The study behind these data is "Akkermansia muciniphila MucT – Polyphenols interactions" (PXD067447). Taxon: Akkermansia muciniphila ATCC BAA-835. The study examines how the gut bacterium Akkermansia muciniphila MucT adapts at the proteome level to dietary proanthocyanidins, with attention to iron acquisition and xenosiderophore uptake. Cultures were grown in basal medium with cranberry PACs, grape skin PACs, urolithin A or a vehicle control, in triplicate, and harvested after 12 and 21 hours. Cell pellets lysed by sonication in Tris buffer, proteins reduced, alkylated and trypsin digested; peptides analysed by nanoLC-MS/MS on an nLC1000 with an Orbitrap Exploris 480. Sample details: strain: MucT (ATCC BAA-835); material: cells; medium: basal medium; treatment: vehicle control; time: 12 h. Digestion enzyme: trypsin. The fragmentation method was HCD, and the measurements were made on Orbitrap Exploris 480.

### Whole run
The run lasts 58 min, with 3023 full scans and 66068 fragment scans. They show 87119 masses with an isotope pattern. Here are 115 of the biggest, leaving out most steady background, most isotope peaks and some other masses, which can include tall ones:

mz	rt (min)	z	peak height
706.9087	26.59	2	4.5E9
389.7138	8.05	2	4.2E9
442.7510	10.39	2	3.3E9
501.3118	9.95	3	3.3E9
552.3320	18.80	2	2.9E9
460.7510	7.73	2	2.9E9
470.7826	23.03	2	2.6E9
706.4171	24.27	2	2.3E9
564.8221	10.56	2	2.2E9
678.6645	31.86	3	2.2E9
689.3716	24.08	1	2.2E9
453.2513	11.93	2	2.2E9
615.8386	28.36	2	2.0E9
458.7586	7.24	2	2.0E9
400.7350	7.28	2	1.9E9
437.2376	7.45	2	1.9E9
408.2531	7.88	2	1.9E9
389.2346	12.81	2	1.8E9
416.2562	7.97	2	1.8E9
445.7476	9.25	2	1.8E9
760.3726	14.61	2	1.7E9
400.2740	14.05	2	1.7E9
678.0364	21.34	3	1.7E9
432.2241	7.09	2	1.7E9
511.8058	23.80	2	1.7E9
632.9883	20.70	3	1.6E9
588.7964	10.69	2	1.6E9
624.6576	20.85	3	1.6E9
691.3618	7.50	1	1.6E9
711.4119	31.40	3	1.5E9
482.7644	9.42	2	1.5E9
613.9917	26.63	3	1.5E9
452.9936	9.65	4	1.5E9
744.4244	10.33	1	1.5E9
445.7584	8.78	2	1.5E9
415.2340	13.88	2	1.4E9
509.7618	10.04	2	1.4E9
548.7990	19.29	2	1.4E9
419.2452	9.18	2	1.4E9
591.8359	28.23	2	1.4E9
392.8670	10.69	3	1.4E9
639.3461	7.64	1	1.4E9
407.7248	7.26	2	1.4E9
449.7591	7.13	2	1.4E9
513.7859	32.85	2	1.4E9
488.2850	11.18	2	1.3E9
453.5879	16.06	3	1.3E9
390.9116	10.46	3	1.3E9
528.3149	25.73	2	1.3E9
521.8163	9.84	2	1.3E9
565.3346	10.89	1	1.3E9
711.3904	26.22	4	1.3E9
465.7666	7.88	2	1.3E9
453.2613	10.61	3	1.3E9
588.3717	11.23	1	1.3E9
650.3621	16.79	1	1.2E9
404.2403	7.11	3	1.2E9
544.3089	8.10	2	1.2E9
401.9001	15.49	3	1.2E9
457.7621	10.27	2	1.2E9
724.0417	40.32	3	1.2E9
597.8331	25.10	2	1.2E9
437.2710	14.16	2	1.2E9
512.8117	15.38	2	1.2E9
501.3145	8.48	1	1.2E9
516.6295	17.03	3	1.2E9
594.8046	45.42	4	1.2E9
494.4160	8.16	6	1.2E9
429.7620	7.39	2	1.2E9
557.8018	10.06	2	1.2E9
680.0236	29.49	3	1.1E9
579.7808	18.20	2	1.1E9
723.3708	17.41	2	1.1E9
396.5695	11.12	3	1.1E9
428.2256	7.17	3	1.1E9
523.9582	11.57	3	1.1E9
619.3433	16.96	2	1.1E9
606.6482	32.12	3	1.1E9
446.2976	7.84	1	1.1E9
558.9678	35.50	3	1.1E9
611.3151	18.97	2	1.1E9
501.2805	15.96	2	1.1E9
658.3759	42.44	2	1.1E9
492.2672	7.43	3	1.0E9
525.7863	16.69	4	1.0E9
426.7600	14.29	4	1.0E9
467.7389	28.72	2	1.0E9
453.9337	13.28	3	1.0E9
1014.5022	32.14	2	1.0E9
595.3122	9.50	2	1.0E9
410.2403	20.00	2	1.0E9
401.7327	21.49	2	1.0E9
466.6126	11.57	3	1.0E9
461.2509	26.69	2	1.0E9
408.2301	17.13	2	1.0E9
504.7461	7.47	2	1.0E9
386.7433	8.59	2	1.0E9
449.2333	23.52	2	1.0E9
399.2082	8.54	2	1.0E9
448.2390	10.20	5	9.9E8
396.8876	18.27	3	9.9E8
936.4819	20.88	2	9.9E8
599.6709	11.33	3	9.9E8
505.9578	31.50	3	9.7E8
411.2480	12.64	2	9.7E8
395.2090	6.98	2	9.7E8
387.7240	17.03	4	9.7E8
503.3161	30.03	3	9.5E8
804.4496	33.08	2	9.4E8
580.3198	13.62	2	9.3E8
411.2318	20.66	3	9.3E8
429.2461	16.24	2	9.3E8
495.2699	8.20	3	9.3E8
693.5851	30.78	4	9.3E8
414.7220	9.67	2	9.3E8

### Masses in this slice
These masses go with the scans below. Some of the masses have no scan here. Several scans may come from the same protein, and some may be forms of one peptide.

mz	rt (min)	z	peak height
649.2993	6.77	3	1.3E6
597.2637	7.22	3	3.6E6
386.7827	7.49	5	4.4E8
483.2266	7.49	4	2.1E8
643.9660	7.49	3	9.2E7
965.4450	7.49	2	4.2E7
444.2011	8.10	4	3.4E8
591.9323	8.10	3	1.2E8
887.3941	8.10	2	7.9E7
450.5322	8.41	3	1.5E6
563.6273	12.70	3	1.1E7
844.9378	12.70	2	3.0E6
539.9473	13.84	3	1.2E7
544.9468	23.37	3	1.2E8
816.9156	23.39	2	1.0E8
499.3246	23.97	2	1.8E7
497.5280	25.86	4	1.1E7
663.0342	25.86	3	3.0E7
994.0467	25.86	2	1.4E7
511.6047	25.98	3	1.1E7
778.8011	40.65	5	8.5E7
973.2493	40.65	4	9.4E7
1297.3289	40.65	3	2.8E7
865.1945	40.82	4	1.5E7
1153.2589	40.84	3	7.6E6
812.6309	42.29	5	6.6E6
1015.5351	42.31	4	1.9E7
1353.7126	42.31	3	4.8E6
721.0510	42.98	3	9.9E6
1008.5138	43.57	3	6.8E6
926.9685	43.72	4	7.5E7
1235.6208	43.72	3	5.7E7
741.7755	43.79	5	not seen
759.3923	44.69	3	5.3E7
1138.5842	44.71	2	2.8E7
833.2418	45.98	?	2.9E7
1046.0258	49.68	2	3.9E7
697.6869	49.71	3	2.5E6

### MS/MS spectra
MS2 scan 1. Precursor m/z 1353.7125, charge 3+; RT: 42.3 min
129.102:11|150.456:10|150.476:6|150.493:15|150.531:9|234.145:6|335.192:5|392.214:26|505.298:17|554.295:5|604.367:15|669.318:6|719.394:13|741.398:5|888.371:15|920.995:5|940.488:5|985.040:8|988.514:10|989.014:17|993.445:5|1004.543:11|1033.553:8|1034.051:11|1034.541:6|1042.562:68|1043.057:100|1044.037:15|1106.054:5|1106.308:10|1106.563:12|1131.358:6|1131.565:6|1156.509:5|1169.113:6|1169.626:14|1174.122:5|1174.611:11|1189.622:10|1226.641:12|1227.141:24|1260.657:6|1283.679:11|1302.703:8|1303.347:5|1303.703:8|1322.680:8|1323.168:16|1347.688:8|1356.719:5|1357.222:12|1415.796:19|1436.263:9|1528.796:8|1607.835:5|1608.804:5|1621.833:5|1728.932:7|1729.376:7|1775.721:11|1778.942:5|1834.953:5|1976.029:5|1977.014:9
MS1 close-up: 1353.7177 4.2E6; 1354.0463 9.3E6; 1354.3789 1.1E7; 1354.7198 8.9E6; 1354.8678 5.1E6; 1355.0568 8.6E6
Ranking:
* LLKEFRVEASELPAEGAKDPGVDLFSAGQWVDVIGTSK [fairly high]
From: Large ribosomal subunit protein uL3 (rplC, B2UMU0)
Identified fragments: b19(2+) M+1 (1043.06) | b19(2+) (1042.56) | y4 (392.21) | b23(2+) M+1 (1227.14) | b12 (1415.80) | y5 (505.30) | y19(2+) M+1 (989.01) | y6 (604.37) | y7 (719.39) | b25(2+) M+1 (1357.22) | b23(2+) (1226.64) | y1-18 (129.10) | b19-17(2+) (1034.05) | y9 (1004.54) | y19(2+) (988.51) | y11 (1189.62) | y13 (1347.69) | b18(2+) (985.04) | b11 M+1 (1303.70) | b19-18(2+) (1033.55) | b11 (1302.70) | y26(2+) (1322.68) | y2 (234.15) | b22(2+) (1169.11) | y12 (1260.66) | y19 (1976.03) | b17(2+) (921.00) | y3 (335.19) | b25(2+) (1356.72) | y15 (1607.84) | PAEGAK internal (554.30)

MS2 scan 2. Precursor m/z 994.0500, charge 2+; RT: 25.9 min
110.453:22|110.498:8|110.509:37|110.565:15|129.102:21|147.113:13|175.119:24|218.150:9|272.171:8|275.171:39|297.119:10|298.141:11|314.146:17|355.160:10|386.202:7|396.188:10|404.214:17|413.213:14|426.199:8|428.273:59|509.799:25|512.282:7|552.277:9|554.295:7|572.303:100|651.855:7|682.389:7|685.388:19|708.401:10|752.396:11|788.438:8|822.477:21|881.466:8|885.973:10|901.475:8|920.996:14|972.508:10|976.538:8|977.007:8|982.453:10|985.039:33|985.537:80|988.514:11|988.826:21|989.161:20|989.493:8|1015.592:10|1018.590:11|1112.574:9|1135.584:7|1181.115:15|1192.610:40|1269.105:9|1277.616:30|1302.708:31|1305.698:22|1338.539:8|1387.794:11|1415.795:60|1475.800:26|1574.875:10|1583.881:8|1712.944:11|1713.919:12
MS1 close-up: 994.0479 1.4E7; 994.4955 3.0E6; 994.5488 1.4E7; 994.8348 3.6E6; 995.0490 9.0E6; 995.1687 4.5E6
Against scan 1, the neutral mass is about 2072.03 Da lighter. Shared peaks include that scan's b11, b12 and b17(2+).
Ranking:
* LLKEFRVEASELPAEGAK [high]
From: Large ribosomal subunit protein uL3 (rplC, B2UMU0)
Identified fragments: y6 (572.30) | parent-17(2+) (985.54) | b12 (1415.80) | y3 (275.17) | parent-18(2+) (985.04) | b11 (1302.71) | y1-18 (129.10) | y7 (685.39) | y4 (404.21) | b17(2+) (921.00) | y1 (147.11) | b15 (1712.94) | a12 (1387.79) | y14(2+) (752.40) | PAE internal (298.14) | y10 (972.51) | b12(2+) (708.40) | PAEG internal (355.16) | b8 (1015.59) | y2 (218.15) | y9 (901.48) | PAEGA internal (426.20) | b14 (1583.88) | y6-18 (554.30) | y4-18 (386.20) | b11(2+) (651.86)

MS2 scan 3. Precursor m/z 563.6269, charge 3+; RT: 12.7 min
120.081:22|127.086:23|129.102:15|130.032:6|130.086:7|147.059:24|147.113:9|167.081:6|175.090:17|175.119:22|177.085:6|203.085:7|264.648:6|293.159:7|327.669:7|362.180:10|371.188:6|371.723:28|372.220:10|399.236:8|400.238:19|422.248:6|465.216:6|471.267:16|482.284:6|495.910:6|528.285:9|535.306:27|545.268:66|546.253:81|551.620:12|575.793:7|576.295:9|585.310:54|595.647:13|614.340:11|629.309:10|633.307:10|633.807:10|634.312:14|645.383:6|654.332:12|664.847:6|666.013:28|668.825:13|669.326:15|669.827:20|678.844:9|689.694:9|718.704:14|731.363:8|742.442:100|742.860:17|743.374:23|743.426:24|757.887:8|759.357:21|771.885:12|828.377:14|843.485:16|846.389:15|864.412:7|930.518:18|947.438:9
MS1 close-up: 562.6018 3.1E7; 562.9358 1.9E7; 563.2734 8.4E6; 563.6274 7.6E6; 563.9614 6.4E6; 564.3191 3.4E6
Ranking:
* RTGGVGGC(pam)STPGRVWK [fairly high]
From: Large ribosomal subunit protein uL3 (rplC, B2UMU0)
Identified fragments: y6 (742.44) | b7 (585.31) | y6(2+) (371.72) | b8 (759.36) | y8 (930.52) | b5 (471.27) | y7 (843.49) | b9 (846.39) | y1-18 (129.10) | b9-18 (828.38) | b15(2+) (771.89) | b13(2+) (629.31) | b6 (528.29) | y1 (147.11) | b14(2+) (678.84) | b10 (947.44) | a8 (731.36) | y15-18(2+) (757.89) | y1-17 (130.09) | b7(2+) (293.16) | y5 (645.38) | b6(2+) (264.65) | y7(2+) (422.25) | b10-18(2+) (465.22)

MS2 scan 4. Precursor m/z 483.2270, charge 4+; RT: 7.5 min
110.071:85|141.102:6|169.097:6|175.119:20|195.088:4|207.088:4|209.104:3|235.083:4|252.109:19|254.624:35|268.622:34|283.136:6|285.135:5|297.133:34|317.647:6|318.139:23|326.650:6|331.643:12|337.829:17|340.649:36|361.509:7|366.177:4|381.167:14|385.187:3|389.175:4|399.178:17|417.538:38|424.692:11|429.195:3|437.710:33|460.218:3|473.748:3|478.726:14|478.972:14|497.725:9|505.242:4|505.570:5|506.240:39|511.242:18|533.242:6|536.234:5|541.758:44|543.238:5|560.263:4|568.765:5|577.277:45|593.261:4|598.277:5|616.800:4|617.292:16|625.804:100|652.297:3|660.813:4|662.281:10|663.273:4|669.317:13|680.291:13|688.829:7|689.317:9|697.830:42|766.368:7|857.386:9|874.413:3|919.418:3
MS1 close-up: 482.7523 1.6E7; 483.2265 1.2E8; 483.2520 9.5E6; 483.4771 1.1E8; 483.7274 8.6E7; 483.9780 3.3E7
Ranking:
* HNFHGSPAAHGSMMHRR [high]
From: Large ribosomal subunit protein uL3 (rplC, B2UMU0)
Identified fragments: y11(2+) (625.80) | imm. H (110.07) | y10(2+) (577.28) | y9(2+) (541.76) | y13(2+) (697.83) | y8(2+) (506.24) | y11(3+) (417.54) | b6(2+) (340.65) | b4(2+) (268.62) | b5(2+) (297.13) | y7(2+) (437.71) | y1 (175.12) | b2 (252.11) | y14(3+) (511.24) | y8(3+) (337.83) | b3 (399.18) | y11-17(2+) (617.29) | parent-17(4+) (478.97) | b3-18 (381.17) | parent-18(4+) (478.73) | y12(2+) (669.32) | b6 (680.29) | b6-18(2+) (331.64) | b8(2+) (424.69) | b6-18 (662.28) | y8-17(2+) (497.73) | y13-17(2+) (689.32) | y7-17 (857.39) | y13-18(2+) (688.83) | y9(3+) (361.51) | y9-17(2+) (533.24) | PA internal (169.10) | PA-28 internal (141.10) | y16(3+) (598.28) | FH internal (285.14) | b4 (536.23) | y10-17(2+) (568.77) | b7(2+) (389.18) | b2-17 (235.08) | y15(3+) (560.26) | b5 (593.26) | HG internal (195.09) | y11-18(2+) (616.80) | y7 (874.41) | b9 (919.42) | y7-17(2+) (429.20) | a6 (652.30) | AH internal (209.10) | y10(3+) (385.19)

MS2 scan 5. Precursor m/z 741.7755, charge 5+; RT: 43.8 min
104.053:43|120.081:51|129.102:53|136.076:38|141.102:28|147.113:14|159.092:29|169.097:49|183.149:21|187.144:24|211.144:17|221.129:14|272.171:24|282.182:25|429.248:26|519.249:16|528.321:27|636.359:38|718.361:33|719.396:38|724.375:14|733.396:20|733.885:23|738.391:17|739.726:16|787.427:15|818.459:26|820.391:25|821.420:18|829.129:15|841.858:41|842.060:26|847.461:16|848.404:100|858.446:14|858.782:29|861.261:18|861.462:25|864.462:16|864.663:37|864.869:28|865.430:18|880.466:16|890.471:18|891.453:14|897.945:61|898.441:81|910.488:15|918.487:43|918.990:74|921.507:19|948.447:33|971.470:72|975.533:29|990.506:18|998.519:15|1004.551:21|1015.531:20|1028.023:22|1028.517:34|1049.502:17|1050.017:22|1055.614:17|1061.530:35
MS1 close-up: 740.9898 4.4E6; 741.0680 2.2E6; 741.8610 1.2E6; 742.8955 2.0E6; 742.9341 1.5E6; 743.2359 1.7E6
Against scan 1, the neutral mass is about 354.27 Da lighter. The peaks in common include that scan's y7 and y9. Shifted by that mass, divided by the ion's charge: scan 1's b11 to 948.45 (b8 here), b12 to 1061.53 (b9 here), b19(2+) to 865.43 (b16(2+) here), b23(2+) to 1049.50 (b20(2+) here).
Ranking:
* EFRVEASELPAEGAKDPGVDLFSAGQWVDVIGTSK [fairly high]
From: Large ribosomal subunit protein uL3 (rplC, B2UMU0)
Identified fragments: y1-18 (129.10) | imm. F (120.08) | y7 (719.40) | b9 (1061.53) | b8 (948.45) | y3-18(2+) (159.09) | y8 (818.46) | y9 (1004.55) | y30(3+) (1015.53) | b16(2+) (865.43) | b20(2+) (1049.50) | y1 (147.11)

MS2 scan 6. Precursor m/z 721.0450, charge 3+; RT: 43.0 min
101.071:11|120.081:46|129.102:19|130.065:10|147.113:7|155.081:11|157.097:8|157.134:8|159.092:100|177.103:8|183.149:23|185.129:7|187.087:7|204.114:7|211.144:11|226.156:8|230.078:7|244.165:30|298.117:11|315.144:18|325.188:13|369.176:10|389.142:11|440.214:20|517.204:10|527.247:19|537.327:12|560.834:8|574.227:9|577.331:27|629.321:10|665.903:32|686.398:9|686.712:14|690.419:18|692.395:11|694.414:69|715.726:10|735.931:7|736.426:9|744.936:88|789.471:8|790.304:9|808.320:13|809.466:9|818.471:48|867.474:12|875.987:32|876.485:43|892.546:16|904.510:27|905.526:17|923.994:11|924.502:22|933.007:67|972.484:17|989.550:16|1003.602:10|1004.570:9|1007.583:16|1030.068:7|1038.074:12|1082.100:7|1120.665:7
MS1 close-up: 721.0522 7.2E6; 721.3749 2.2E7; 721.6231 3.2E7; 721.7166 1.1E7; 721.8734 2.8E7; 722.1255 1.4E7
Ranking:
* PGVDLFSAGQWVDVIGTSKGK [fairly high]
From: Large ribosomal subunit protein uL3 (rplC, B2UMU0)
Identified fragments: imm. W (159.09) | imm. F (120.08) | y9 (904.51) | y6 (577.33) | y1-18 (129.10) | y7 (690.42) | b10 (972.48) | b2 (155.08) | imm. Q (101.07) | b6 (629.32) | b4 (369.18) | a3 (226.16) | y8 (789.47) | y1 (147.11)

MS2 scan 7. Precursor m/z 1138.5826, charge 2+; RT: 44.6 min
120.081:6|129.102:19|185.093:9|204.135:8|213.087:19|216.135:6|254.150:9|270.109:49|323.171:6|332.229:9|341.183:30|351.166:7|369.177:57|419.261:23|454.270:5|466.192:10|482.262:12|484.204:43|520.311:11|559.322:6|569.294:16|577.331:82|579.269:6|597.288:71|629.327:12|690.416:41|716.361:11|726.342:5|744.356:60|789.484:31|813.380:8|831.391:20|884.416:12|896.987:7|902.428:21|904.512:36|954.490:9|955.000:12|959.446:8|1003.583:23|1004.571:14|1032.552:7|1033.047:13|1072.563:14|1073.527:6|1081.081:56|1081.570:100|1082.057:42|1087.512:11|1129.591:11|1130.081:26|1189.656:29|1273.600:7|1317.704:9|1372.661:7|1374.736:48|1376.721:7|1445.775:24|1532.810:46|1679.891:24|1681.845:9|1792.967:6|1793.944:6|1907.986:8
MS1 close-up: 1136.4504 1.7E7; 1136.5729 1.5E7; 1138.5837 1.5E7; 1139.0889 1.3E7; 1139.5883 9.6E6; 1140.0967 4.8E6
Compared with scan 6, the neutral mass is about 115.04 Da heavier. Recurring here: scan 6's y6, y7, y8 and y9. Moved by the same mass: scan 6's b4 to 484.20 (b5 here), b6 to 744.36 (b7 here), b10 to 1087.51 (b11 here).
Ranking:
* DPGVDLFSAGQWVDVIGTSKGK [high]
From: Large ribosomal subunit protein uL3 (rplC, B2UMU0)
Identified fragments: y6 (577.33) | b6 (597.29) | b7 (744.36) | b4 (369.18) | y21(2+) (1081.08) | b3 (270.11) | y13 (1374.74) | y15 (1532.81) | b5 (484.20) | y7 (690.42) | y9 (904.51) | y8 (789.48) | a4 (341.18) | y11 (1189.66) | parent-17(2+) (1130.08) | y14 (1445.78) | y16 (1679.89) | y4 (419.26) | y10 (1003.58) | b9 (902.43) | b8 (831.39) | b2 (213.09) | y1-18 (129.10) | a6 (569.29) | y21-17(2+) (1072.56) | y20(2+) M+1 (1033.05) | PGVDL internal (482.26) | y18(2+) M+1 (955.00) | PGVDLF internal (629.33) | b9-18 (884.42) | b11 (1087.51) | y5 (520.31) | a7 (716.36) | b5-18 (466.19) | y12 (1317.70) | y18(2+) (954.49) | a2 (185.09) | PGV internal (254.15) | y3 (332.23) | y18 (1907.99) | b10 (959.45) | y2 (204.14) | b8-18 (813.38) | y17(2+) (896.99) | b12 (1273.60) | b13 (1372.66) | b4-18 (351.17) | y20(2+) (1032.55) | SK internal (216.14) | y6-18 (559.32) | y17 (1792.97) | imm. F (120.08) | b7-18 (726.34)

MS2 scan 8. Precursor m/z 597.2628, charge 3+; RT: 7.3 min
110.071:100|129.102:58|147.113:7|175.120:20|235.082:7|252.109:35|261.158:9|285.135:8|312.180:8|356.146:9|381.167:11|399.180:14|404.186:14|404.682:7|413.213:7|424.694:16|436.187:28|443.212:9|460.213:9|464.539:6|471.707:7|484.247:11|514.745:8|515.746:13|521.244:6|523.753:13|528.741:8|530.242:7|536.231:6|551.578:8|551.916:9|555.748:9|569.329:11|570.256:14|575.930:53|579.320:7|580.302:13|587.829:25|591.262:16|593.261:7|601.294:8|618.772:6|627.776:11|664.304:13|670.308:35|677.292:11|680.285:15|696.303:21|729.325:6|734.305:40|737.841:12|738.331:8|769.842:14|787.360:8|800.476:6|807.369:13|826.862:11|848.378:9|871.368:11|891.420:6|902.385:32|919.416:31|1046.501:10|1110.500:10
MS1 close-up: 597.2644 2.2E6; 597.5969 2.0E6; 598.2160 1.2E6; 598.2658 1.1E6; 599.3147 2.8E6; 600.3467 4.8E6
Compared with scan 4, the neutral mass is about 140.11 Da lighter. Recurring here: scan 4's b2, b3, b4, b5, b6, b8(2+), b9 and y1. Shifted by that mass, divided by the ion's charge: that scan's y7 to 734.31 (y6 here), y8(2+) to 436.19 (y7(2+) here), y9(2+) to 471.71 (y8(2+) here), y11(2+) to 555.75 (y10(2+) here), y13(2+) to 627.78 (y12(2+) here).
Ranking:
* HNFHGSPAAHGSM(ox)MHR [medium]
* HNFHGSPAAHGSMM(ox)HR [very low]
The site of the modification is ambiguous.
From: Large ribosomal subunit protein uL3 (rplC, B2UMU0)
Identified fragments (top candidate): imm. H (110.07) | parent-64(3+) (575.93) | y6 (734.31) | b2 (252.11) | y6-64 (670.31) | b9-17 (902.39) | b9 (919.42) | y7(2+) (436.19) | y13(2+) (696.30) | y1 (175.12) | parent-18(3+) (591.26) | b8(2+) (424.69) | b6 (680.29) | y14(2+) (769.84) | b3 (399.18) | y7-64(2+) (404.19) | y10-64(2+) (523.75) | y7-64 (807.37) | y13-64(2+) (664.30) | y14-64(2+) (737.84) | y7 (871.37) | y15(2+) (826.86) | b3-18 (381.17) | y12(2+) (627.78) | y5 (677.29) | y10 (1110.50) | y10-64 (1046.50) | y15(3+) M+1 (551.92) | y10(2+) (555.75) | b8 (848.38) | y3 (443.21) | b9(2+) (460.21) | y2 (312.18) | b10(2+) (528.74) | y15(3+) (551.58) | FH internal (285.14) | b2-17 (235.08) | y8(2+) (471.71) | b5 (593.26) | y13(3+) (464.54) | y12-18(2+) (618.77) | a9 (891.42) | b4 (536.23) | PAAHGS internal (521.24)

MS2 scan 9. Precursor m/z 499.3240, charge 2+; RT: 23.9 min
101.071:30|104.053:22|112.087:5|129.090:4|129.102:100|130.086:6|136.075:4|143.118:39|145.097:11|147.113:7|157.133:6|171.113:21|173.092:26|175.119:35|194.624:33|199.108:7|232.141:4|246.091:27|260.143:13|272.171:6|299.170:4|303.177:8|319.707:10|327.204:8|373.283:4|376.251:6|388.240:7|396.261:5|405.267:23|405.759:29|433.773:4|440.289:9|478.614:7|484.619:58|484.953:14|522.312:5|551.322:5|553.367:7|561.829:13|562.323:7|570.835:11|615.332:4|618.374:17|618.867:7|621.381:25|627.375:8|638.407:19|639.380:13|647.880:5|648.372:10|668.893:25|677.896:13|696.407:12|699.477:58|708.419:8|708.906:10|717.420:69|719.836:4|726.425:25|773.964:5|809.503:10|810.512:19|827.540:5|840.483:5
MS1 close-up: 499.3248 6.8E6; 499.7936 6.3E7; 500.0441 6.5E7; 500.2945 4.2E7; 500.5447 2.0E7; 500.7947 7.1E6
Ranking:
* GIQPTKLLK [fairly high]
From: Large ribosomal subunit protein uL3 (rplC, B2UMU0)
Identified fragments: y1-18 (129.10) | y6 (699.48) | a2 (143.12) | imm. Q (101.07) | y7-17(2+) (405.76) | y7-18(2+) (405.27) | b2 (171.11) | y7-17 (810.51) | PTKL internal (440.29) | PTK internal (327.20) | PTKLL internal (553.37) | y1 (147.11) | y1-17 (130.09) | y7 (827.54) | b3 (299.17) | y3 (373.28)

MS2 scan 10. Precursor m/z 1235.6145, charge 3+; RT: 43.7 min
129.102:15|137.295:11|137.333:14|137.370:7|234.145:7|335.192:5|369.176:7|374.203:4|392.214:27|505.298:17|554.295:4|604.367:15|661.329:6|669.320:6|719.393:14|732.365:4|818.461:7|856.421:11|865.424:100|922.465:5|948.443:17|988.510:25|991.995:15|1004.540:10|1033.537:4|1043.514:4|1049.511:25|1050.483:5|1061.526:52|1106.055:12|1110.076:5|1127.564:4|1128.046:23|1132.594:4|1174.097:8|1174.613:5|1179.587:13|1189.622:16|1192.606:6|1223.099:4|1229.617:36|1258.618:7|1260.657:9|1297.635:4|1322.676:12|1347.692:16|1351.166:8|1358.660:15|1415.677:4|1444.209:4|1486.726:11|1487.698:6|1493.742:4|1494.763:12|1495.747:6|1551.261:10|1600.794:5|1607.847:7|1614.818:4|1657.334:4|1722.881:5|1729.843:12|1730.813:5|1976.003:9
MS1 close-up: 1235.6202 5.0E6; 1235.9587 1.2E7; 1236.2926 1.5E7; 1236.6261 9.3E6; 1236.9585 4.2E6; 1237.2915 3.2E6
Same neutral mass as scan 5, at another charge and at about the same time. The peaks in common include scan 5's b8, b9, b16(2+), b20(2+), y7, y8 and y9.
Ranking:
* EFRVEASELPAEGAKDPGVDLFSAGQWVDVIGTSK [fairly high]
From: Large ribosomal subunit protein uL3 (rplC, B2UMU0)
Identified fragments: b16(2+) (865.42) | b9 (1061.53) | b11 (1229.62) | y4 (392.21) | y19(2+) (988.51) | b20(2+) (1049.51) | y5 (505.30) | b8 (948.44) | y11 (1189.62) | y13 (1347.69) | b12 (1358.66) | b19(2+) (992.00) | y6 (604.37) | y1-18 (129.10) | y7 (719.39) | b22(2+) (1179.59) | y14 (1494.76) | b21(2+) (1106.06) | y26(2+) (1322.68) | b16 (1729.84) | b16-18(2+) (856.42) | b14 (1486.73) | y9 (1004.54) | b29(2+) (1551.26) | y19 (1976.00) | y12 (1260.66) | b26(2+) (1351.17) | y23(2+) (1174.10) | b24(2+) (1258.62) | y8 (818.46) | y15 (1607.85) | DPGV internal (369.18) | y2 (234.15) | b5 (661.33) | y34(3+) (1192.61) | y21(2+) (1110.08) | b30(2+) (1600.79) | y3 (335.19) | y16 (1722.88) | b23(2+) (1223.10) | b9-18 (1043.51) | PAEGAK internal (554.30) | b31(2+) (1657.33) | y10 (1132.59) | b6 (732.37) | a9 (1033.54) | b28(2+) (1493.74) | b15 (1614.82) | b13 (1415.68) | y4-18 (374.20) | b27(2+) (1444.21)

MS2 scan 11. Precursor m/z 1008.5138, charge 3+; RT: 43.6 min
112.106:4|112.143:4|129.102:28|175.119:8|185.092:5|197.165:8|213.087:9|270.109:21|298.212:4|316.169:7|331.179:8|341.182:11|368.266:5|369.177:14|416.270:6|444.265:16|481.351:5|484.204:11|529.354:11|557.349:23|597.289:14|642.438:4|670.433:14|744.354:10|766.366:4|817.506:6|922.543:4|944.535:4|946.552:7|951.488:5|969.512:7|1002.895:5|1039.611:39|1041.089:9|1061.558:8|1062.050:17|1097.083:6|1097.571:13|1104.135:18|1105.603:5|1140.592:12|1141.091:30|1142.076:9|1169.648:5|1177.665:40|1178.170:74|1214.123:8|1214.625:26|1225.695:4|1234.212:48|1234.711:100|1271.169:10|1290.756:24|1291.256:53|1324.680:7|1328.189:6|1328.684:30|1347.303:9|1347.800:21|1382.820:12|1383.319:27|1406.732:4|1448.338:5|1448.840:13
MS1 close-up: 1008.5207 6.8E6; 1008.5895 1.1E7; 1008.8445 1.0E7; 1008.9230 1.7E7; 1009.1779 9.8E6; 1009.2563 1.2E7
Relative to scan 7, this peptide measures about 747.37 Da heavier. Shared peaks include scan 7's b2, b3, b4, b5, b6 and b7. Moved by the same mass, divided by the ion's charge: scan 7's y2 to 951.49 (y9 here), y6 to 1324.68 (y13 here), y18(2+) to 1328.19 (y25(2+) here).
Ranking:
* DPGVDLFSAGQWVDVIGTSKGKGFQGAMR [fairly high]
From: Large ribosomal subunit protein uL3 (rplC, B2UMU0)
Identified fragments: y22(2+) M+1 (1141.09) | b3 (270.11) | b4 (369.18) | b6 (597.29) | y22(2+) (1140.59) | a4 (341.18) | b5 (484.20) | b7 (744.35) | b2 (213.09) | y1 (175.12) | y23(2+) (1214.12) | y20(2+) (1061.56) | y13 (1324.68) | y25(2+) (1328.19) | y21(2+) (1097.08) | y9 (951.49) | a2 (185.09) | y7 (766.37)
Probable co-eluting peptide: KMALILFEPFIIHRLKELGYVHTVR [z=3] - b3 (331.18) | b4 (444.27) | b5 (557.35) | b6 (670.43) | b7 (817.51) | y8 (944.54)

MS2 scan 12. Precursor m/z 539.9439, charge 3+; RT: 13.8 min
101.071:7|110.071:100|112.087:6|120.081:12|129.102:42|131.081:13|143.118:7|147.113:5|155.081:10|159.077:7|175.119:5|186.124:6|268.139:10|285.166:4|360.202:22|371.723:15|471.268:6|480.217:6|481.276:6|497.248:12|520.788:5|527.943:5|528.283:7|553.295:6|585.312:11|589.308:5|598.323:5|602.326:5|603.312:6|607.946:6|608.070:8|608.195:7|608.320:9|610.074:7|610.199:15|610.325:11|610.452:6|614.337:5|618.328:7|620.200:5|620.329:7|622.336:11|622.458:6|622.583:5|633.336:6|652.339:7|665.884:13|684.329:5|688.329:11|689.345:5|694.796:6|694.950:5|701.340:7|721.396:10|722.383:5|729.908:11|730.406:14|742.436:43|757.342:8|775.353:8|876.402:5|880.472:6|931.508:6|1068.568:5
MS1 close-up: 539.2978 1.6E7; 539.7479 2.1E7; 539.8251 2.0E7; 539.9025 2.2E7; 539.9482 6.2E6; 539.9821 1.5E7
Relative to scan 3, the neutral mass is about 71.05 Da lighter. Recurring here: scan 3's b5, b7, y1, y6 and y6(2+). Shifted by that mass: scan 3's b9 to 775.35, b10 to 876.40.
Ranking:
* RTGGVGGCSTPGRVWK [fairly high]
From: Large ribosomal subunit protein uL3 (rplC, B2UMU0)
Identified fragments: y6 (742.44) | y1-18 (129.10) | y6(2+) (371.72) | b7 (585.31) | b9-18 (757.34) | b9 (775.35) | y13(2+) (652.34) | imm. R-17 (112.09) | b5 (471.27) | y1 (147.11) | b10 (876.40)

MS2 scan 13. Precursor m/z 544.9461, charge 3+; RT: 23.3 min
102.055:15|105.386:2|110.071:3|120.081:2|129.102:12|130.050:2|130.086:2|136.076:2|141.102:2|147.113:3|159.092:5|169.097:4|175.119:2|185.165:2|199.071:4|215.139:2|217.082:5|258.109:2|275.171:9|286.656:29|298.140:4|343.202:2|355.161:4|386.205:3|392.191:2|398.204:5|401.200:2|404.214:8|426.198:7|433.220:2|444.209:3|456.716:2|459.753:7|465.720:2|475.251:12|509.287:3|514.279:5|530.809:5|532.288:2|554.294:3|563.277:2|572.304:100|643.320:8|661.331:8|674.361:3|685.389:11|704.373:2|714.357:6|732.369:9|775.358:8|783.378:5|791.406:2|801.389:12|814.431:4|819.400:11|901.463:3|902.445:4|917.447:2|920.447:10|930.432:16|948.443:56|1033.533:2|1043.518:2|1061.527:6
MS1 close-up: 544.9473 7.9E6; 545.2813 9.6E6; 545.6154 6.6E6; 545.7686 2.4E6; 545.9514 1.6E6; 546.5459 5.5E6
Relative to scan 2, the neutral mass is about 354.27 Da lighter. The peaks in common include scan 2's y1, y3, y4, y6, y7 and y9. Shifted by that mass: that scan's b8 to 661.33 (b5 here), b11 to 948.44 (b8 here), b12 to 1061.53 (b9 here).
Ranking:
* EFRVEASELPAEGAK [high]
From: Large ribosomal subunit protein uL3 (rplC, B2UMU0)
Identified fragments: y6 (572.30) | b8 (948.44) | y6(2+) (286.66) | b8-18 (930.43) | a1 (102.06) | y1-18 (129.10) | y5 (475.25) | b7-18 (801.39) | y7 (685.39) | b7 (819.40) | a8 (920.45) | b6 (732.37) | y3 (275.17) | y4 (404.21) | b5-18 (643.32) | b5 (661.33) | PAEGA internal (426.20) | b6-18 (714.36) | b9 (1061.53) | SE internal (217.08) | b4-18 (514.28) | y8 (814.43) | PAE internal (298.14) | SE-18 internal (199.07) | PA internal (169.10) | PAEG internal (355.16) | y1 (147.11) | y6-18 (554.29) | y4-18 (386.21) | y9 (901.46) | PA-28 internal (141.10) | a9 (1033.53) | b8-18(2+) (465.72) | a6 (704.37) | b4 (532.29) | b9-18 (1043.52) | a7 (791.41) | b7-18(2+) (401.20) | AEG internal (258.11) | b3 (433.22) | imm. F (120.08) | y1-17 (130.09)

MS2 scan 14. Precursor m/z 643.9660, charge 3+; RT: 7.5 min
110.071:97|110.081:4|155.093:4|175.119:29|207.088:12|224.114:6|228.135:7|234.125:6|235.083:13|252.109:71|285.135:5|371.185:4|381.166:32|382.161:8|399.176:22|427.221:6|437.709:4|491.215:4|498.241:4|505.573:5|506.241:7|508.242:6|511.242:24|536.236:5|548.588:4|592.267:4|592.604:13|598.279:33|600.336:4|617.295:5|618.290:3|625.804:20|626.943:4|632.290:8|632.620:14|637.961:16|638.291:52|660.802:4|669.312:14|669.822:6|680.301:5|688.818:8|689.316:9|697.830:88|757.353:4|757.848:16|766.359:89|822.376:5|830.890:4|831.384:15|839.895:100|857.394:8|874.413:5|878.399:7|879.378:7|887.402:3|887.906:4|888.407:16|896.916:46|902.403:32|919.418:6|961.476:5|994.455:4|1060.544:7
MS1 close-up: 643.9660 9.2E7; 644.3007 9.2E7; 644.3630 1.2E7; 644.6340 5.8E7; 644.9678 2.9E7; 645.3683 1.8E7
The same neutral mass as scan 4, in a different charge state and at about the same time. The peaks in common include that scan's y7, y7(2+), y8(2+), y11(2+), y12(2+), y13(2+), y14(3+) and y16(3+).
Ranking:
* HNFHGSPAAHGSMMHRR [high]
From: Large ribosomal subunit protein uL3 (rplC, B2UMU0)
Identified fragments: y15(2+) (839.90) | imm. H (110.07) | y14(2+) (766.36) | y13(2+) (697.83) | b2 (252.11) | parent-17(3+) (638.29) | y16(2+) (896.92) | y16(3+) (598.28) | b3-18 (381.17) | y1 (175.12) | y14(3+) (511.24) | b3 (399.18) | y11(2+) (625.80) | parent-18(3+) (637.96) | y16-17(2+) (888.41) | y14-17(2+) (757.85) | y15-17(2+) (831.38) | y12(2+) (669.31) | b2-17 (235.08) | y13-17(2+) (689.32) | y7-17 (857.39) | y13-18(2+) (688.82) | y8(2+) (506.24) | a2 (224.11) | b9 (919.42) | a4 (508.24) | b4 (536.24) | y11-17(2+) (617.30) | y7 (874.41) | FH internal (285.14) | y14-18(2+) (757.35) | y16-18(2+) (887.91) | y8-17 (994.46) | y12-17(2+) (660.80) | y7(2+) (437.71) | a3 (371.19) | y15-18(2+) (830.89)

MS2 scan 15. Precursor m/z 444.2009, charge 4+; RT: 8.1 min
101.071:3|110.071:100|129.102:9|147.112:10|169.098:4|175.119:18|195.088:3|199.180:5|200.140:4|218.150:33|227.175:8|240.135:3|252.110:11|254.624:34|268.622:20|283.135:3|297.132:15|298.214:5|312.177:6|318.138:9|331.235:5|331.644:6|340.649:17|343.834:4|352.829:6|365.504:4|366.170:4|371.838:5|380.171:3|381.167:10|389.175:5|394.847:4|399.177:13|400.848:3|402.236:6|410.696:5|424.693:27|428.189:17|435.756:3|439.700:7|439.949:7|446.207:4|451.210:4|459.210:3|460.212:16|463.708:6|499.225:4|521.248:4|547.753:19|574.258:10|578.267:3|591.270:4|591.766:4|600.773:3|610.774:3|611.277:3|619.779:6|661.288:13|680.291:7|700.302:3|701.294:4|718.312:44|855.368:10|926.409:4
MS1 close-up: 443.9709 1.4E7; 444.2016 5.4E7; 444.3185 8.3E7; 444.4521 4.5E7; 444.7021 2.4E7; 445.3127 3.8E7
Against scan 14, this peptide measures about 156.10 Da lighter. Shared peaks include that scan's b2, b3 and y1. Shifted by that mass, divided by the ion's charge: scan 14's y7 to 718.31 (y6 here), y8(2+) to 428.19 (y7(2+) here), y11(2+) to 547.75 (y10(2+) here), y12(2+) to 591.27 (y11(2+) here), y13(2+) to 619.78 (y12(2+) here).
Ranking:
* HNFHGSPAAHGSMMHR [high]
From: Large ribosomal subunit protein uL3 (rplC, B2UMU0)
Identified fragments: imm. H (110.07) | y6 (718.31) | b8(2+) (424.69) | b4(2+) (268.62) | y10(2+) (547.75) | y1 (175.12) | b6(2+) (340.65) | y7(2+) (428.19) | b9(2+) (460.21) | b5(2+) (297.13) | y5 (661.29) | b3 (399.18) | b2 (252.11) | b3-18 (381.17) | y4 (574.26) | y7 (855.37) | b6 (680.29) | parent-18(4+) M+1 (439.95) | parent-18(4+) (439.70) | y2 (312.18) | y8(2+) (463.71) | b6-18(2+) (331.64) | y12(2+) (619.78) | b10(3+) (352.83) | b7(2+) (389.18) | b11(3+) (371.84) | PA internal (169.10) | y8 (926.41) | b12-18(2+) (591.77) | y9(2+) (499.23) | b9-18(2+) (451.21) | y10(3+) (365.50) | y11(2+) (591.27) | PAAHGS internal (521.25) | y12-18(2+) M+1 (611.28) | b12(2+) (600.77) | PAA internal (240.14) | b7-18(2+) (380.17) | y13(3+) (459.21) | b12(3+) (400.85) | y12-18(2+) (610.77) | y6-18 (700.30) | HG internal (195.09)

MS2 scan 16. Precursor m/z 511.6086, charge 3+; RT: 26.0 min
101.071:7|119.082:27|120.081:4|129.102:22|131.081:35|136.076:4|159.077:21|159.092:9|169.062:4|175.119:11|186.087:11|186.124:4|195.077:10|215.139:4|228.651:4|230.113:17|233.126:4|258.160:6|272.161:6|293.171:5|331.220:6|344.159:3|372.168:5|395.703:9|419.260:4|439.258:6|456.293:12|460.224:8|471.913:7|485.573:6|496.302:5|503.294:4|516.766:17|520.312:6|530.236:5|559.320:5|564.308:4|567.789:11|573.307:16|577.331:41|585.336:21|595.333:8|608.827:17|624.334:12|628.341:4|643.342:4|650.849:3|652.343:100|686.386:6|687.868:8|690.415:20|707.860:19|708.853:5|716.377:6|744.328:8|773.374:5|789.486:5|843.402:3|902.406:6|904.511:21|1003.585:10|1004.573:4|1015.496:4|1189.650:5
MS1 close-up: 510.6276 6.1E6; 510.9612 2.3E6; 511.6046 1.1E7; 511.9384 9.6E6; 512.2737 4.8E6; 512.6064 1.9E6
Compared with scan 6, this peptide measures about 628.31 Da lighter. The peaks in common include that scan's y6, y7, y8 and y9.
Ranking:
* SAGQWVDVIGTSKGK [high]
From: Large ribosomal subunit protein uL3 (rplC, B2UMU0)
Identified fragments: y6 (577.33) | a2 (131.08) | y1-18 (129.10) | y9 (904.51) | b2 (159.08) | y7 (690.42) | y10 (1003.59) | imm. W (159.09) | b7 (744.33) | y13(2+) (687.87) | y11(2+) (595.33) | imm. Q (101.07) | y5 (520.31) | IGT internal (272.16) | y11 (1189.65) | GQW internal (372.17) | b5 (530.24) | y8 (789.49) | y6-18 (559.32) | y4 (419.26) | y2-18 (186.12) | b8 (843.40) | b4 (344.16) | y12-17(2+) (650.85)

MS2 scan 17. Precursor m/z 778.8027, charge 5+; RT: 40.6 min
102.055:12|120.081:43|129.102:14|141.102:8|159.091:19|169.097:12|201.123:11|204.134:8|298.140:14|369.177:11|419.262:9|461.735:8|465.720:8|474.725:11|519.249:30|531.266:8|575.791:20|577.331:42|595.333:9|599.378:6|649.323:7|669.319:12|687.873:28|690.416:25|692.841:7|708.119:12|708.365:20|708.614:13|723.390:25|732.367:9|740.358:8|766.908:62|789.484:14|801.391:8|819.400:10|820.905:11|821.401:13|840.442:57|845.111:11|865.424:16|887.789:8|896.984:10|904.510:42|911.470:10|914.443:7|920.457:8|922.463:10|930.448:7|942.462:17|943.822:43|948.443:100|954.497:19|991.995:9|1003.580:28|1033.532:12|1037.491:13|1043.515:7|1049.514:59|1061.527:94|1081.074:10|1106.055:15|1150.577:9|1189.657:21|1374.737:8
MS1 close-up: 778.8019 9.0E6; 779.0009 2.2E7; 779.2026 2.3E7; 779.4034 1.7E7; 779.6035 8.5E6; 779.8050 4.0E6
Relative to scan 5, the neutral mass is about 185.14 Da heavier. The peaks in common include that scan's b8, b9, b16(2+) and b20(2+). Shifted by that mass: scan 5's y8 to 1003.58 (y10 here).
Ranking:
* EFRVEASELPAEGAKDPGVDLFSAGQWVDVIGTSKGK [high]
From: Large ribosomal subunit protein uL3 (rplC, B2UMU0)
Identified fragments: b8 (948.44) | b9 (1061.53) | y15(2+) (766.91) | b20(2+) (1049.51) | y16(2+) (840.44) | imm. F (120.08) | y28(3+) (943.82) | y6 (577.33) | y9 (904.51) | y13(2+) (687.87) | y10 (1003.58) | y7 (690.42) | y14(2+) (723.39) | y11 (1189.66) | imm. W (159.09) | y18(2+) (954.50) | b18(2+) (942.46) | b16(2+) (865.42) | b21(2+) (1106.06) | y8 (789.48) | y1-18 (129.10) | PAE internal (298.14) | a1 (102.06) | PA internal (169.10) | a9 (1033.53) | DPGV internal (369.18) | b8(2+) (474.73) | y17(2+) (896.98) | y21(2+) (1081.07) | b7 (819.40) | y27(3+) (911.47) | y11(2+) (595.33) | y4 (419.26) | b19(2+) (992.00) | b6 (732.37) | PA-28 internal (141.10) | b8-18(2+) (465.72) | b7-18 (801.39) | y26(3+) (887.79) | y13 (1374.74) | y2 (204.13) | b9(2+) (531.27) | b9-18 (1043.52)

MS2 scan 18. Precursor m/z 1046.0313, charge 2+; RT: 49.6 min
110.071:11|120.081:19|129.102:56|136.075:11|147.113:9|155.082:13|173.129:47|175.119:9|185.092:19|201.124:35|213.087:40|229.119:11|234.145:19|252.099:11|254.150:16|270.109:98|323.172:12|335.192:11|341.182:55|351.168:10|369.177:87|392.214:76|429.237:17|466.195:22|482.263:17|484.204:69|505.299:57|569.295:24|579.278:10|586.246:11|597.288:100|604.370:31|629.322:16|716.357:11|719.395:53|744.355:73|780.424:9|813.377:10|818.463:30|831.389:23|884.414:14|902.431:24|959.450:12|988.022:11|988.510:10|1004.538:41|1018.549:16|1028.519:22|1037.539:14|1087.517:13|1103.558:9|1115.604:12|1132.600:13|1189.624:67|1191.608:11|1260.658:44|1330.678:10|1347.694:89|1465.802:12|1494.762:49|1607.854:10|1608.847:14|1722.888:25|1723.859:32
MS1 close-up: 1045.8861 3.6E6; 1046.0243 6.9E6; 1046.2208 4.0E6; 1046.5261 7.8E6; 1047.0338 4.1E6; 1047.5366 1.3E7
Against scan 7, the neutral mass is about 185.10 Da lighter. Shared peaks include that scan's b4, b5, b6, b7, b8, b9, b10 and b11. Moved by the same mass: scan 7's y8 to 604.37 (y6 here), y9 to 719.40 (y7 here), y10 to 818.46 (y8 here), y11 to 1004.54 (y9 here), y12 to 1132.60 (y10 here).
Ranking:
* DPGVDLFSAGQWVDVIGTSK [fairly high]
From: Large ribosomal subunit protein uL3 (rplC, B2UMU0)
Identified fragments: b6 (597.29) | b3 (270.11) | y13 (1347.69) | b4 (369.18) | y4 (392.21) | b7 (744.36) | b5 (484.20) | y11 (1189.62) | y5 (505.30) | y1-18 (129.10) | a4 (341.18) | y7 (719.40) | y14 (1494.76) | y12 (1260.66) | y9 (1004.54) | b2 (213.09) | DL-28 internal (201.12) | y6 (604.37) | y8 (818.46) | b9 (902.43) | a6 (569.30) | b8 (831.39) | b5-18 (466.20) | a2 (185.09) | imm. F (120.08) | y2 (234.15) | PGVDL internal (482.26) | PGV internal (254.15) | b9-18 (884.41) | y15 M+1 (1608.85) | y10 (1132.60) | b11 (1087.52) | PG internal (155.08) | b10 (959.45) | y3 (335.19) | a7 (716.36) | b3-18 (252.10) | DL internal (229.12) | y19(2+) (988.51) | b6-18 (579.28) | b8-18 (813.38) | y15 (1607.85) | b4-18 (351.17) | y1 (147.11)

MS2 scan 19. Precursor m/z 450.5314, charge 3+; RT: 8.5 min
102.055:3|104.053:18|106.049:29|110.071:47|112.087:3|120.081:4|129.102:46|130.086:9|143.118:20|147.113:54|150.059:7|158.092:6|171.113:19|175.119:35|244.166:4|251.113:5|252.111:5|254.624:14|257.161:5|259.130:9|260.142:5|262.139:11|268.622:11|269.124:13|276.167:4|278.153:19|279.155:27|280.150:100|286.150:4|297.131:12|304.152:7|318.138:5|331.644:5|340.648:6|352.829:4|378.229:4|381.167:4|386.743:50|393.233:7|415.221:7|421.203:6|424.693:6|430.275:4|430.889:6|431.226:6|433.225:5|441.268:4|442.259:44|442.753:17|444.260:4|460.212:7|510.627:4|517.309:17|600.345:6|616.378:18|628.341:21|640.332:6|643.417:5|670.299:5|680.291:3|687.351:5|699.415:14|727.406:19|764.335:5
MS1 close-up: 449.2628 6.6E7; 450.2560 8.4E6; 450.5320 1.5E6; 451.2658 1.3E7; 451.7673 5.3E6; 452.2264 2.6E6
Relative to scan 15, this peptide measures about 424.20 Da lighter. Recurring here: scan 15's b2, b4(2+), b5(2+), b6, b6(2+), b8(2+) and b9(2+). Moved by the same mass: that scan's y4 to 150.06 (y1 here).
Ranking:
* HNFHGSPAAHGSM [medium]
From: Large ribosomal subunit protein uL3 (rplC, B2UMU0), if the peptide is right
Identified fragments: imm. H (110.07) | imm. M (104.05) | b5(2+) (297.13) | b4(2+) (268.62) | b9(2+) (460.21) | y1 (150.06) | b8(2+) (424.69) | b6(2+) (340.65) | b6-18(2+) (331.64) | y7 (670.30) | b2 (252.11) | b3-18 (381.17) | imm. F (120.08) | b6 (680.29)

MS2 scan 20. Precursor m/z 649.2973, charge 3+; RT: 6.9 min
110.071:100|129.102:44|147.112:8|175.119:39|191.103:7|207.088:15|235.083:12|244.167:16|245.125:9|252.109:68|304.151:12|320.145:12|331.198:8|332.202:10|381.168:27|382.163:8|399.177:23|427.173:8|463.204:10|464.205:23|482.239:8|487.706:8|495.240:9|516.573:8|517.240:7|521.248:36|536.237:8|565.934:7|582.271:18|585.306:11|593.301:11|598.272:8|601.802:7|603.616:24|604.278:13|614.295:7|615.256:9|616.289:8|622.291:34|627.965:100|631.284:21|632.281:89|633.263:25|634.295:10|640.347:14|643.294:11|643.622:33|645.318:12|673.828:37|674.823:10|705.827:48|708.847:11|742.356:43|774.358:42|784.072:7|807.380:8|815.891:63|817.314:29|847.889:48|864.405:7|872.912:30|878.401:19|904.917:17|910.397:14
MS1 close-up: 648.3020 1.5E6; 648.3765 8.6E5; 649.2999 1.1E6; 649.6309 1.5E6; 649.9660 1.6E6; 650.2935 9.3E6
Ranking:
* HNFHGSPAAHGSM(ox)MHRR [low]
* HNFHGSPAAHGSMM(ox)HRR [low]
The site of the modification is ambiguous.
From: Large ribosomal subunit protein uL3 (rplC, B2UMU0)
Identified fragments (top candidate): imm. H (110.07) | parent-64(3+) (627.97) | b2 (252.11) | y15-64(2+) (815.89) | y15(2+) (847.89) | y13(2+) (705.83) | y14-64(2+) (742.36) | y14(2+) (774.36) | y1 (175.12) | y13-64(2+) (673.83) | PAAHGS internal (521.25) | parent-17(3+) (643.62) | y16-64(2+) (872.91) | b3-18 (381.17) | b3 (399.18) | y16(2+) (904.92) | b2-17 (235.08) | parent-18(3+) (643.29) | y14(3+) (516.57) | b4 (536.24)

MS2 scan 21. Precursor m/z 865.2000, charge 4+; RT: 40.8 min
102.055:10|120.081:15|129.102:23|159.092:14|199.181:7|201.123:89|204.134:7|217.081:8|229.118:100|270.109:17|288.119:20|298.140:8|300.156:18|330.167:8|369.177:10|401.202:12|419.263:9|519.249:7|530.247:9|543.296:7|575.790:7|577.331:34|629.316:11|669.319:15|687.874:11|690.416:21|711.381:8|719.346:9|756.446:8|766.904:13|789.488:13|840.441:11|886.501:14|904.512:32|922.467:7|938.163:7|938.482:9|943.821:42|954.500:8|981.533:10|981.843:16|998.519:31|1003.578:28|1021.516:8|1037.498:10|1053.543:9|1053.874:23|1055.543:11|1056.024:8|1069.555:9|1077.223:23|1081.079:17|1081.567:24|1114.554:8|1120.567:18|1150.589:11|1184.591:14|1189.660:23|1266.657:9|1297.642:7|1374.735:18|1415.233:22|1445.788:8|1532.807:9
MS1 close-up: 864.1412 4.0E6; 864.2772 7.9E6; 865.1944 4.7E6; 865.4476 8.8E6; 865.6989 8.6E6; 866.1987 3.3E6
Against scan 17, the neutral mass is about 432.21 Da lighter. Recurring here: scan 17's y11, y13, y13(2+), y15(2+), y16(2+), y18(2+), y21(2+) and y28(3+). Shifted by that mass: that scan's b6 to 300.16 (b3 here), b9 to 629.32 (b6 here).
Ranking:
* VEASELPAEGAKDPGVDLFSAGQWVDVIGTSKGK [fairly high]
From: Large ribosomal subunit protein uL3 (rplC, B2UMU0)
Identified fragments: b2 (229.12) | a2 (201.12) | y28(3+) (943.82) | y6 (577.33) | y9 (904.51) | y10 (1003.58) | y1-18 (129.10) | y11 (1189.66) | y32(3+) (1077.22) | y31(3+) M+1 (1053.87) | y28(2+) (1415.23) | y7 (690.42) | EAS internal (288.12) | b3 (300.16) | y13 (1374.74) | DPG internal (270.11) | y21(2+) (1081.08) | imm. F (120.08) | imm. W (159.09) | y9-18 (886.50) | y8 (789.49) | y15(2+) (766.90) | ASEL internal (401.20) | y16(2+) (840.44) | y13(2+) (687.87) | b6 (629.32) | b4-18 (369.18) | imm. E (102.06) | y31(3+) (1053.54) | y4 (419.26) | y25(2+) (1266.66) | y15 (1532.81) | SE internal (217.08) | SEL internal (330.17) | PAE internal (298.14) | y14 (1445.79) | y18(2+) (954.50) | b13 (1297.64) | y2 (204.13)

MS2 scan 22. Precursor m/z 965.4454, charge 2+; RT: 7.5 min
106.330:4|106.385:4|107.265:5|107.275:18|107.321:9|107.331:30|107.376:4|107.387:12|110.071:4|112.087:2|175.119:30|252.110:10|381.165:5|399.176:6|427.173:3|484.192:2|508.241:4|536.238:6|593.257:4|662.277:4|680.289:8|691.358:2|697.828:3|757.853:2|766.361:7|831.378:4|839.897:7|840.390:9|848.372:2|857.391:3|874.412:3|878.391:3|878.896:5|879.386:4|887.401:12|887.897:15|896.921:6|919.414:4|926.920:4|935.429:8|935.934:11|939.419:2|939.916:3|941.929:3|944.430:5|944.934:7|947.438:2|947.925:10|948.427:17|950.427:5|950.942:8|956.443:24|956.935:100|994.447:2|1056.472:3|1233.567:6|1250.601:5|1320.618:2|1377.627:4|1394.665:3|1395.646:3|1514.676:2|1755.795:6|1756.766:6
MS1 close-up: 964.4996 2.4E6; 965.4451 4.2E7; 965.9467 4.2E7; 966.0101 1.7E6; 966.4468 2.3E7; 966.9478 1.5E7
Same neutral mass as scan 14, at another charge and at about the same time. Recurring here: scan 14's b4, b9, y1, y7, y13(2+), y14(2+), y15(2+) and y16(2+).
Ranking:
* HNFHGSPAAHGSMMHRR [high]
From: Large ribosomal subunit protein uL3 (rplC, B2UMU0)
Identified fragments: parent-17(2+) (956.94) | y1 (175.12) | parent-18(2+) (956.44) | y16-18(2+) (887.90) | b2 (252.11) | b6 (680.29) | y15(2+) (839.90) | y14(2+) (766.36) | b3 (399.18) | b16 (1755.80) | y16(2+) (896.92) | y11-17 (1233.57) | b4 (536.24) | b16(2+) M+1 (878.90) | b3-18 (381.17) | y11 (1250.60) | y13-17 (1377.63) | b6-18 (662.28) | imm. H (110.07) | y15-17(2+) (831.38) | a4 (508.24) | b9 (919.41) | b5 (593.26) | y7 (874.41) | y7-17 (857.39) | b10 (1056.47) | b16(2+) (878.39) | y13 (1394.67) | y13(2+) (697.83) | y14-17(2+) (757.85) | b8 (848.37) | y8-17 (994.45) | imm. R-17 (112.09) | y12-17 (1320.62) | y14-17 (1514.68)

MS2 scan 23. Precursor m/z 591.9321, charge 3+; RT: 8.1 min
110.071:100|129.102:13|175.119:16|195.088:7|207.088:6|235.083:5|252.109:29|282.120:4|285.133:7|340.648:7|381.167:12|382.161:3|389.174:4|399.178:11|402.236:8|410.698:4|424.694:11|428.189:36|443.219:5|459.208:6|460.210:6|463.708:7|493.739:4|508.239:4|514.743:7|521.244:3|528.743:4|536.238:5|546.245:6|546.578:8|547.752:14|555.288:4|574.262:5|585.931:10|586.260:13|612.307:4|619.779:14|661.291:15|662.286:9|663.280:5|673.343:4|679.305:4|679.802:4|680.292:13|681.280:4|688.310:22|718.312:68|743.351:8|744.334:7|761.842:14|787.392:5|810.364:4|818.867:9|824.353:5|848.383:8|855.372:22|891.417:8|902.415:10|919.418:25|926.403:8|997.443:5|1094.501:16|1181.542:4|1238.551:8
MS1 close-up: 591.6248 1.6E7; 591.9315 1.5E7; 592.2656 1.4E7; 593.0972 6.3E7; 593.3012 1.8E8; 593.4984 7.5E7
Same neutral mass as scan 15, in a different charge state and at about the same time. Shared peaks include scan 15's y6, y7, y7(2+), y8, y8(2+), y10(2+), y12(2+) and y13(3+).
Ranking:
* HNFHGSPAAHGSMMHR [high]
From: Large ribosomal subunit protein uL3 (rplC, B2UMU0)
Identified fragments: imm. H (110.07) | y6 (718.31) | y7(2+) (428.19) | b2 (252.11) | b9 (919.42) | y7 (855.37) | y13(2+) (688.31) | y10 (1094.50) | y1 (175.12) | y5 (661.29) | y14(2+) (761.84) | y10(2+) (547.75) | y12(2+) (619.78) | b6 (680.29) | parent-17(3+) (586.26) | b3-18 (381.17) | b3 (399.18) | b8(2+) (424.69) | parent-18(3+) (585.93) | b6-18 (662.29) | y15(2+) (818.87) | y8 (926.40) | y12 (1238.55) | b8 (848.38) | y15(3+) M+1 (546.58) | a9 (891.42) | b6(2+) (340.65) | y8(2+) (463.71) | HG internal (195.09) | FH internal (285.13) | b9(2+) (460.21) | y15(3+) (546.25) | y13(3+) (459.21) | b2-17 (235.08) | y4 (574.26) | b4 (536.24) | y9 (997.44) | y3 (443.22) | b10(2+) (528.74) | a4 (508.24) | HGS internal (282.12) | b7(2+) (389.17) | y13-17(2+) (679.80) | y13-18(2+) (679.31) | y11 (1181.54) | PAAHGS internal (521.24)
Probable co-eluting peptide: ARTPEGMKDGEAQPSAK [z=3] - y4 (402.24) | b5 (555.29) | b6 (612.31) | b7 (743.35) | y8 (787.39)

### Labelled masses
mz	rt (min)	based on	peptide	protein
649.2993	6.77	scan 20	HNFHGSPAAHGSM(ox)MHRR (site uncertain)	rplC
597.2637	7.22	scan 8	HNFHGSPAAHGSM(ox)MHR (site uncertain)	rplC
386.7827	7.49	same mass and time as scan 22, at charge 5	HNFHGSPAAHGSMMHRR	rplC
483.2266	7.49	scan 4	HNFHGSPAAHGSMMHRR	rplC
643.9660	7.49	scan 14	HNFHGSPAAHGSMMHRR	rplC
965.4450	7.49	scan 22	HNFHGSPAAHGSMMHRR	rplC
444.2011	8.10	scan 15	HNFHGSPAAHGSMMHR	rplC
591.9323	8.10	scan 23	HNFHGSPAAHGSMMHR	rplC
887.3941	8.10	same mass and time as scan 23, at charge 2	HNFHGSPAAHGSMMHR	rplC
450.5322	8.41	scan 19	HNFHGSPAAHGSM (uncertain)	rplC, if the peptide is right
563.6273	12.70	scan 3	RTGGVGGC(pam)STPGRVWK	rplC
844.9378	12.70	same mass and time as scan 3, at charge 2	RTGGVGGC(pam)STPGRVWK	rplC
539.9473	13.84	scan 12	RTGGVGGCSTPGRVWK	rplC
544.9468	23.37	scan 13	EFRVEASELPAEGAK	rplC
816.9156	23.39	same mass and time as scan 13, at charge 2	EFRVEASELPAEGAK	rplC
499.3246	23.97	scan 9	GIQPTKLLK	rplC
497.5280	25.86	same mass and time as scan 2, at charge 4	LLKEFRVEASELPAEGAK	rplC
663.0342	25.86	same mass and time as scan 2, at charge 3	LLKEFRVEASELPAEGAK	rplC
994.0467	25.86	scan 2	LLKEFRVEASELPAEGAK	rplC
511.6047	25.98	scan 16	SAGQWVDVIGTSKGK	rplC
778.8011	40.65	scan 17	EFRVEASELPAEGAKDPGVDLFSAGQWVDVIGTSKGK	rplC
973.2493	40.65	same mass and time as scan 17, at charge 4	EFRVEASELPAEGAKDPGVDLFSAGQWVDVIGTSKGK	rplC
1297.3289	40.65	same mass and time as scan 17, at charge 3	EFRVEASELPAEGAKDPGVDLFSAGQWVDVIGTSKGK	rplC
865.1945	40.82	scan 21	VEASELPAEGAKDPGVDLFSAGQWVDVIGTSKGK	rplC
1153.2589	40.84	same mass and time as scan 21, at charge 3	VEASELPAEGAKDPGVDLFSAGQWVDVIGTSKGK	rplC
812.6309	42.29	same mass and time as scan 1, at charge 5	LLKEFRVEASELPAEGAKDPGVDLFSAGQWVDVIGTSK	rplC
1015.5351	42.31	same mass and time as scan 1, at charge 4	LLKEFRVEASELPAEGAKDPGVDLFSAGQWVDVIGTSK	rplC
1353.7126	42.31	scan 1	LLKEFRVEASELPAEGAKDPGVDLFSAGQWVDVIGTSK	rplC
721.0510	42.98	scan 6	PGVDLFSAGQWVDVIGTSKGK	rplC
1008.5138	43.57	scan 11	DPGVDLFSAGQWVDVIGTSKGKGFQGAMR	rplC
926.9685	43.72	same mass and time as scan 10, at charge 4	EFRVEASELPAEGAKDPGVDLFSAGQWVDVIGTSK	rplC
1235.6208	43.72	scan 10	EFRVEASELPAEGAKDPGVDLFSAGQWVDVIGTSK	rplC
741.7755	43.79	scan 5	EFRVEASELPAEGAKDPGVDLFSAGQWVDVIGTSK	rplC
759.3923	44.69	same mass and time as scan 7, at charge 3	DPGVDLFSAGQWVDVIGTSKGK	rplC
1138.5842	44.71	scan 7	DPGVDLFSAGQWVDVIGTSKGK	rplC
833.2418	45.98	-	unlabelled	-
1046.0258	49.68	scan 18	DPGVDLFSAGQWVDVIGTSK	rplC
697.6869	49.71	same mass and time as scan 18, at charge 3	DPGVDLFSAGQWVDVIGTSK	rplC

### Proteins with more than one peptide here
- Scans 1, 2, 3, 4, 5, 6, 7, 8, 9, 10, 11, 12, 13, 14, 15, 16, 17, 18, 20, 21, 22 and 23: 15 peptides of Large ribosomal subunit protein uL3 (rplC, B2UMU0). These scans cover residues 74-126 and 128-159 of its 211 residues. Scan 19 may belong here too.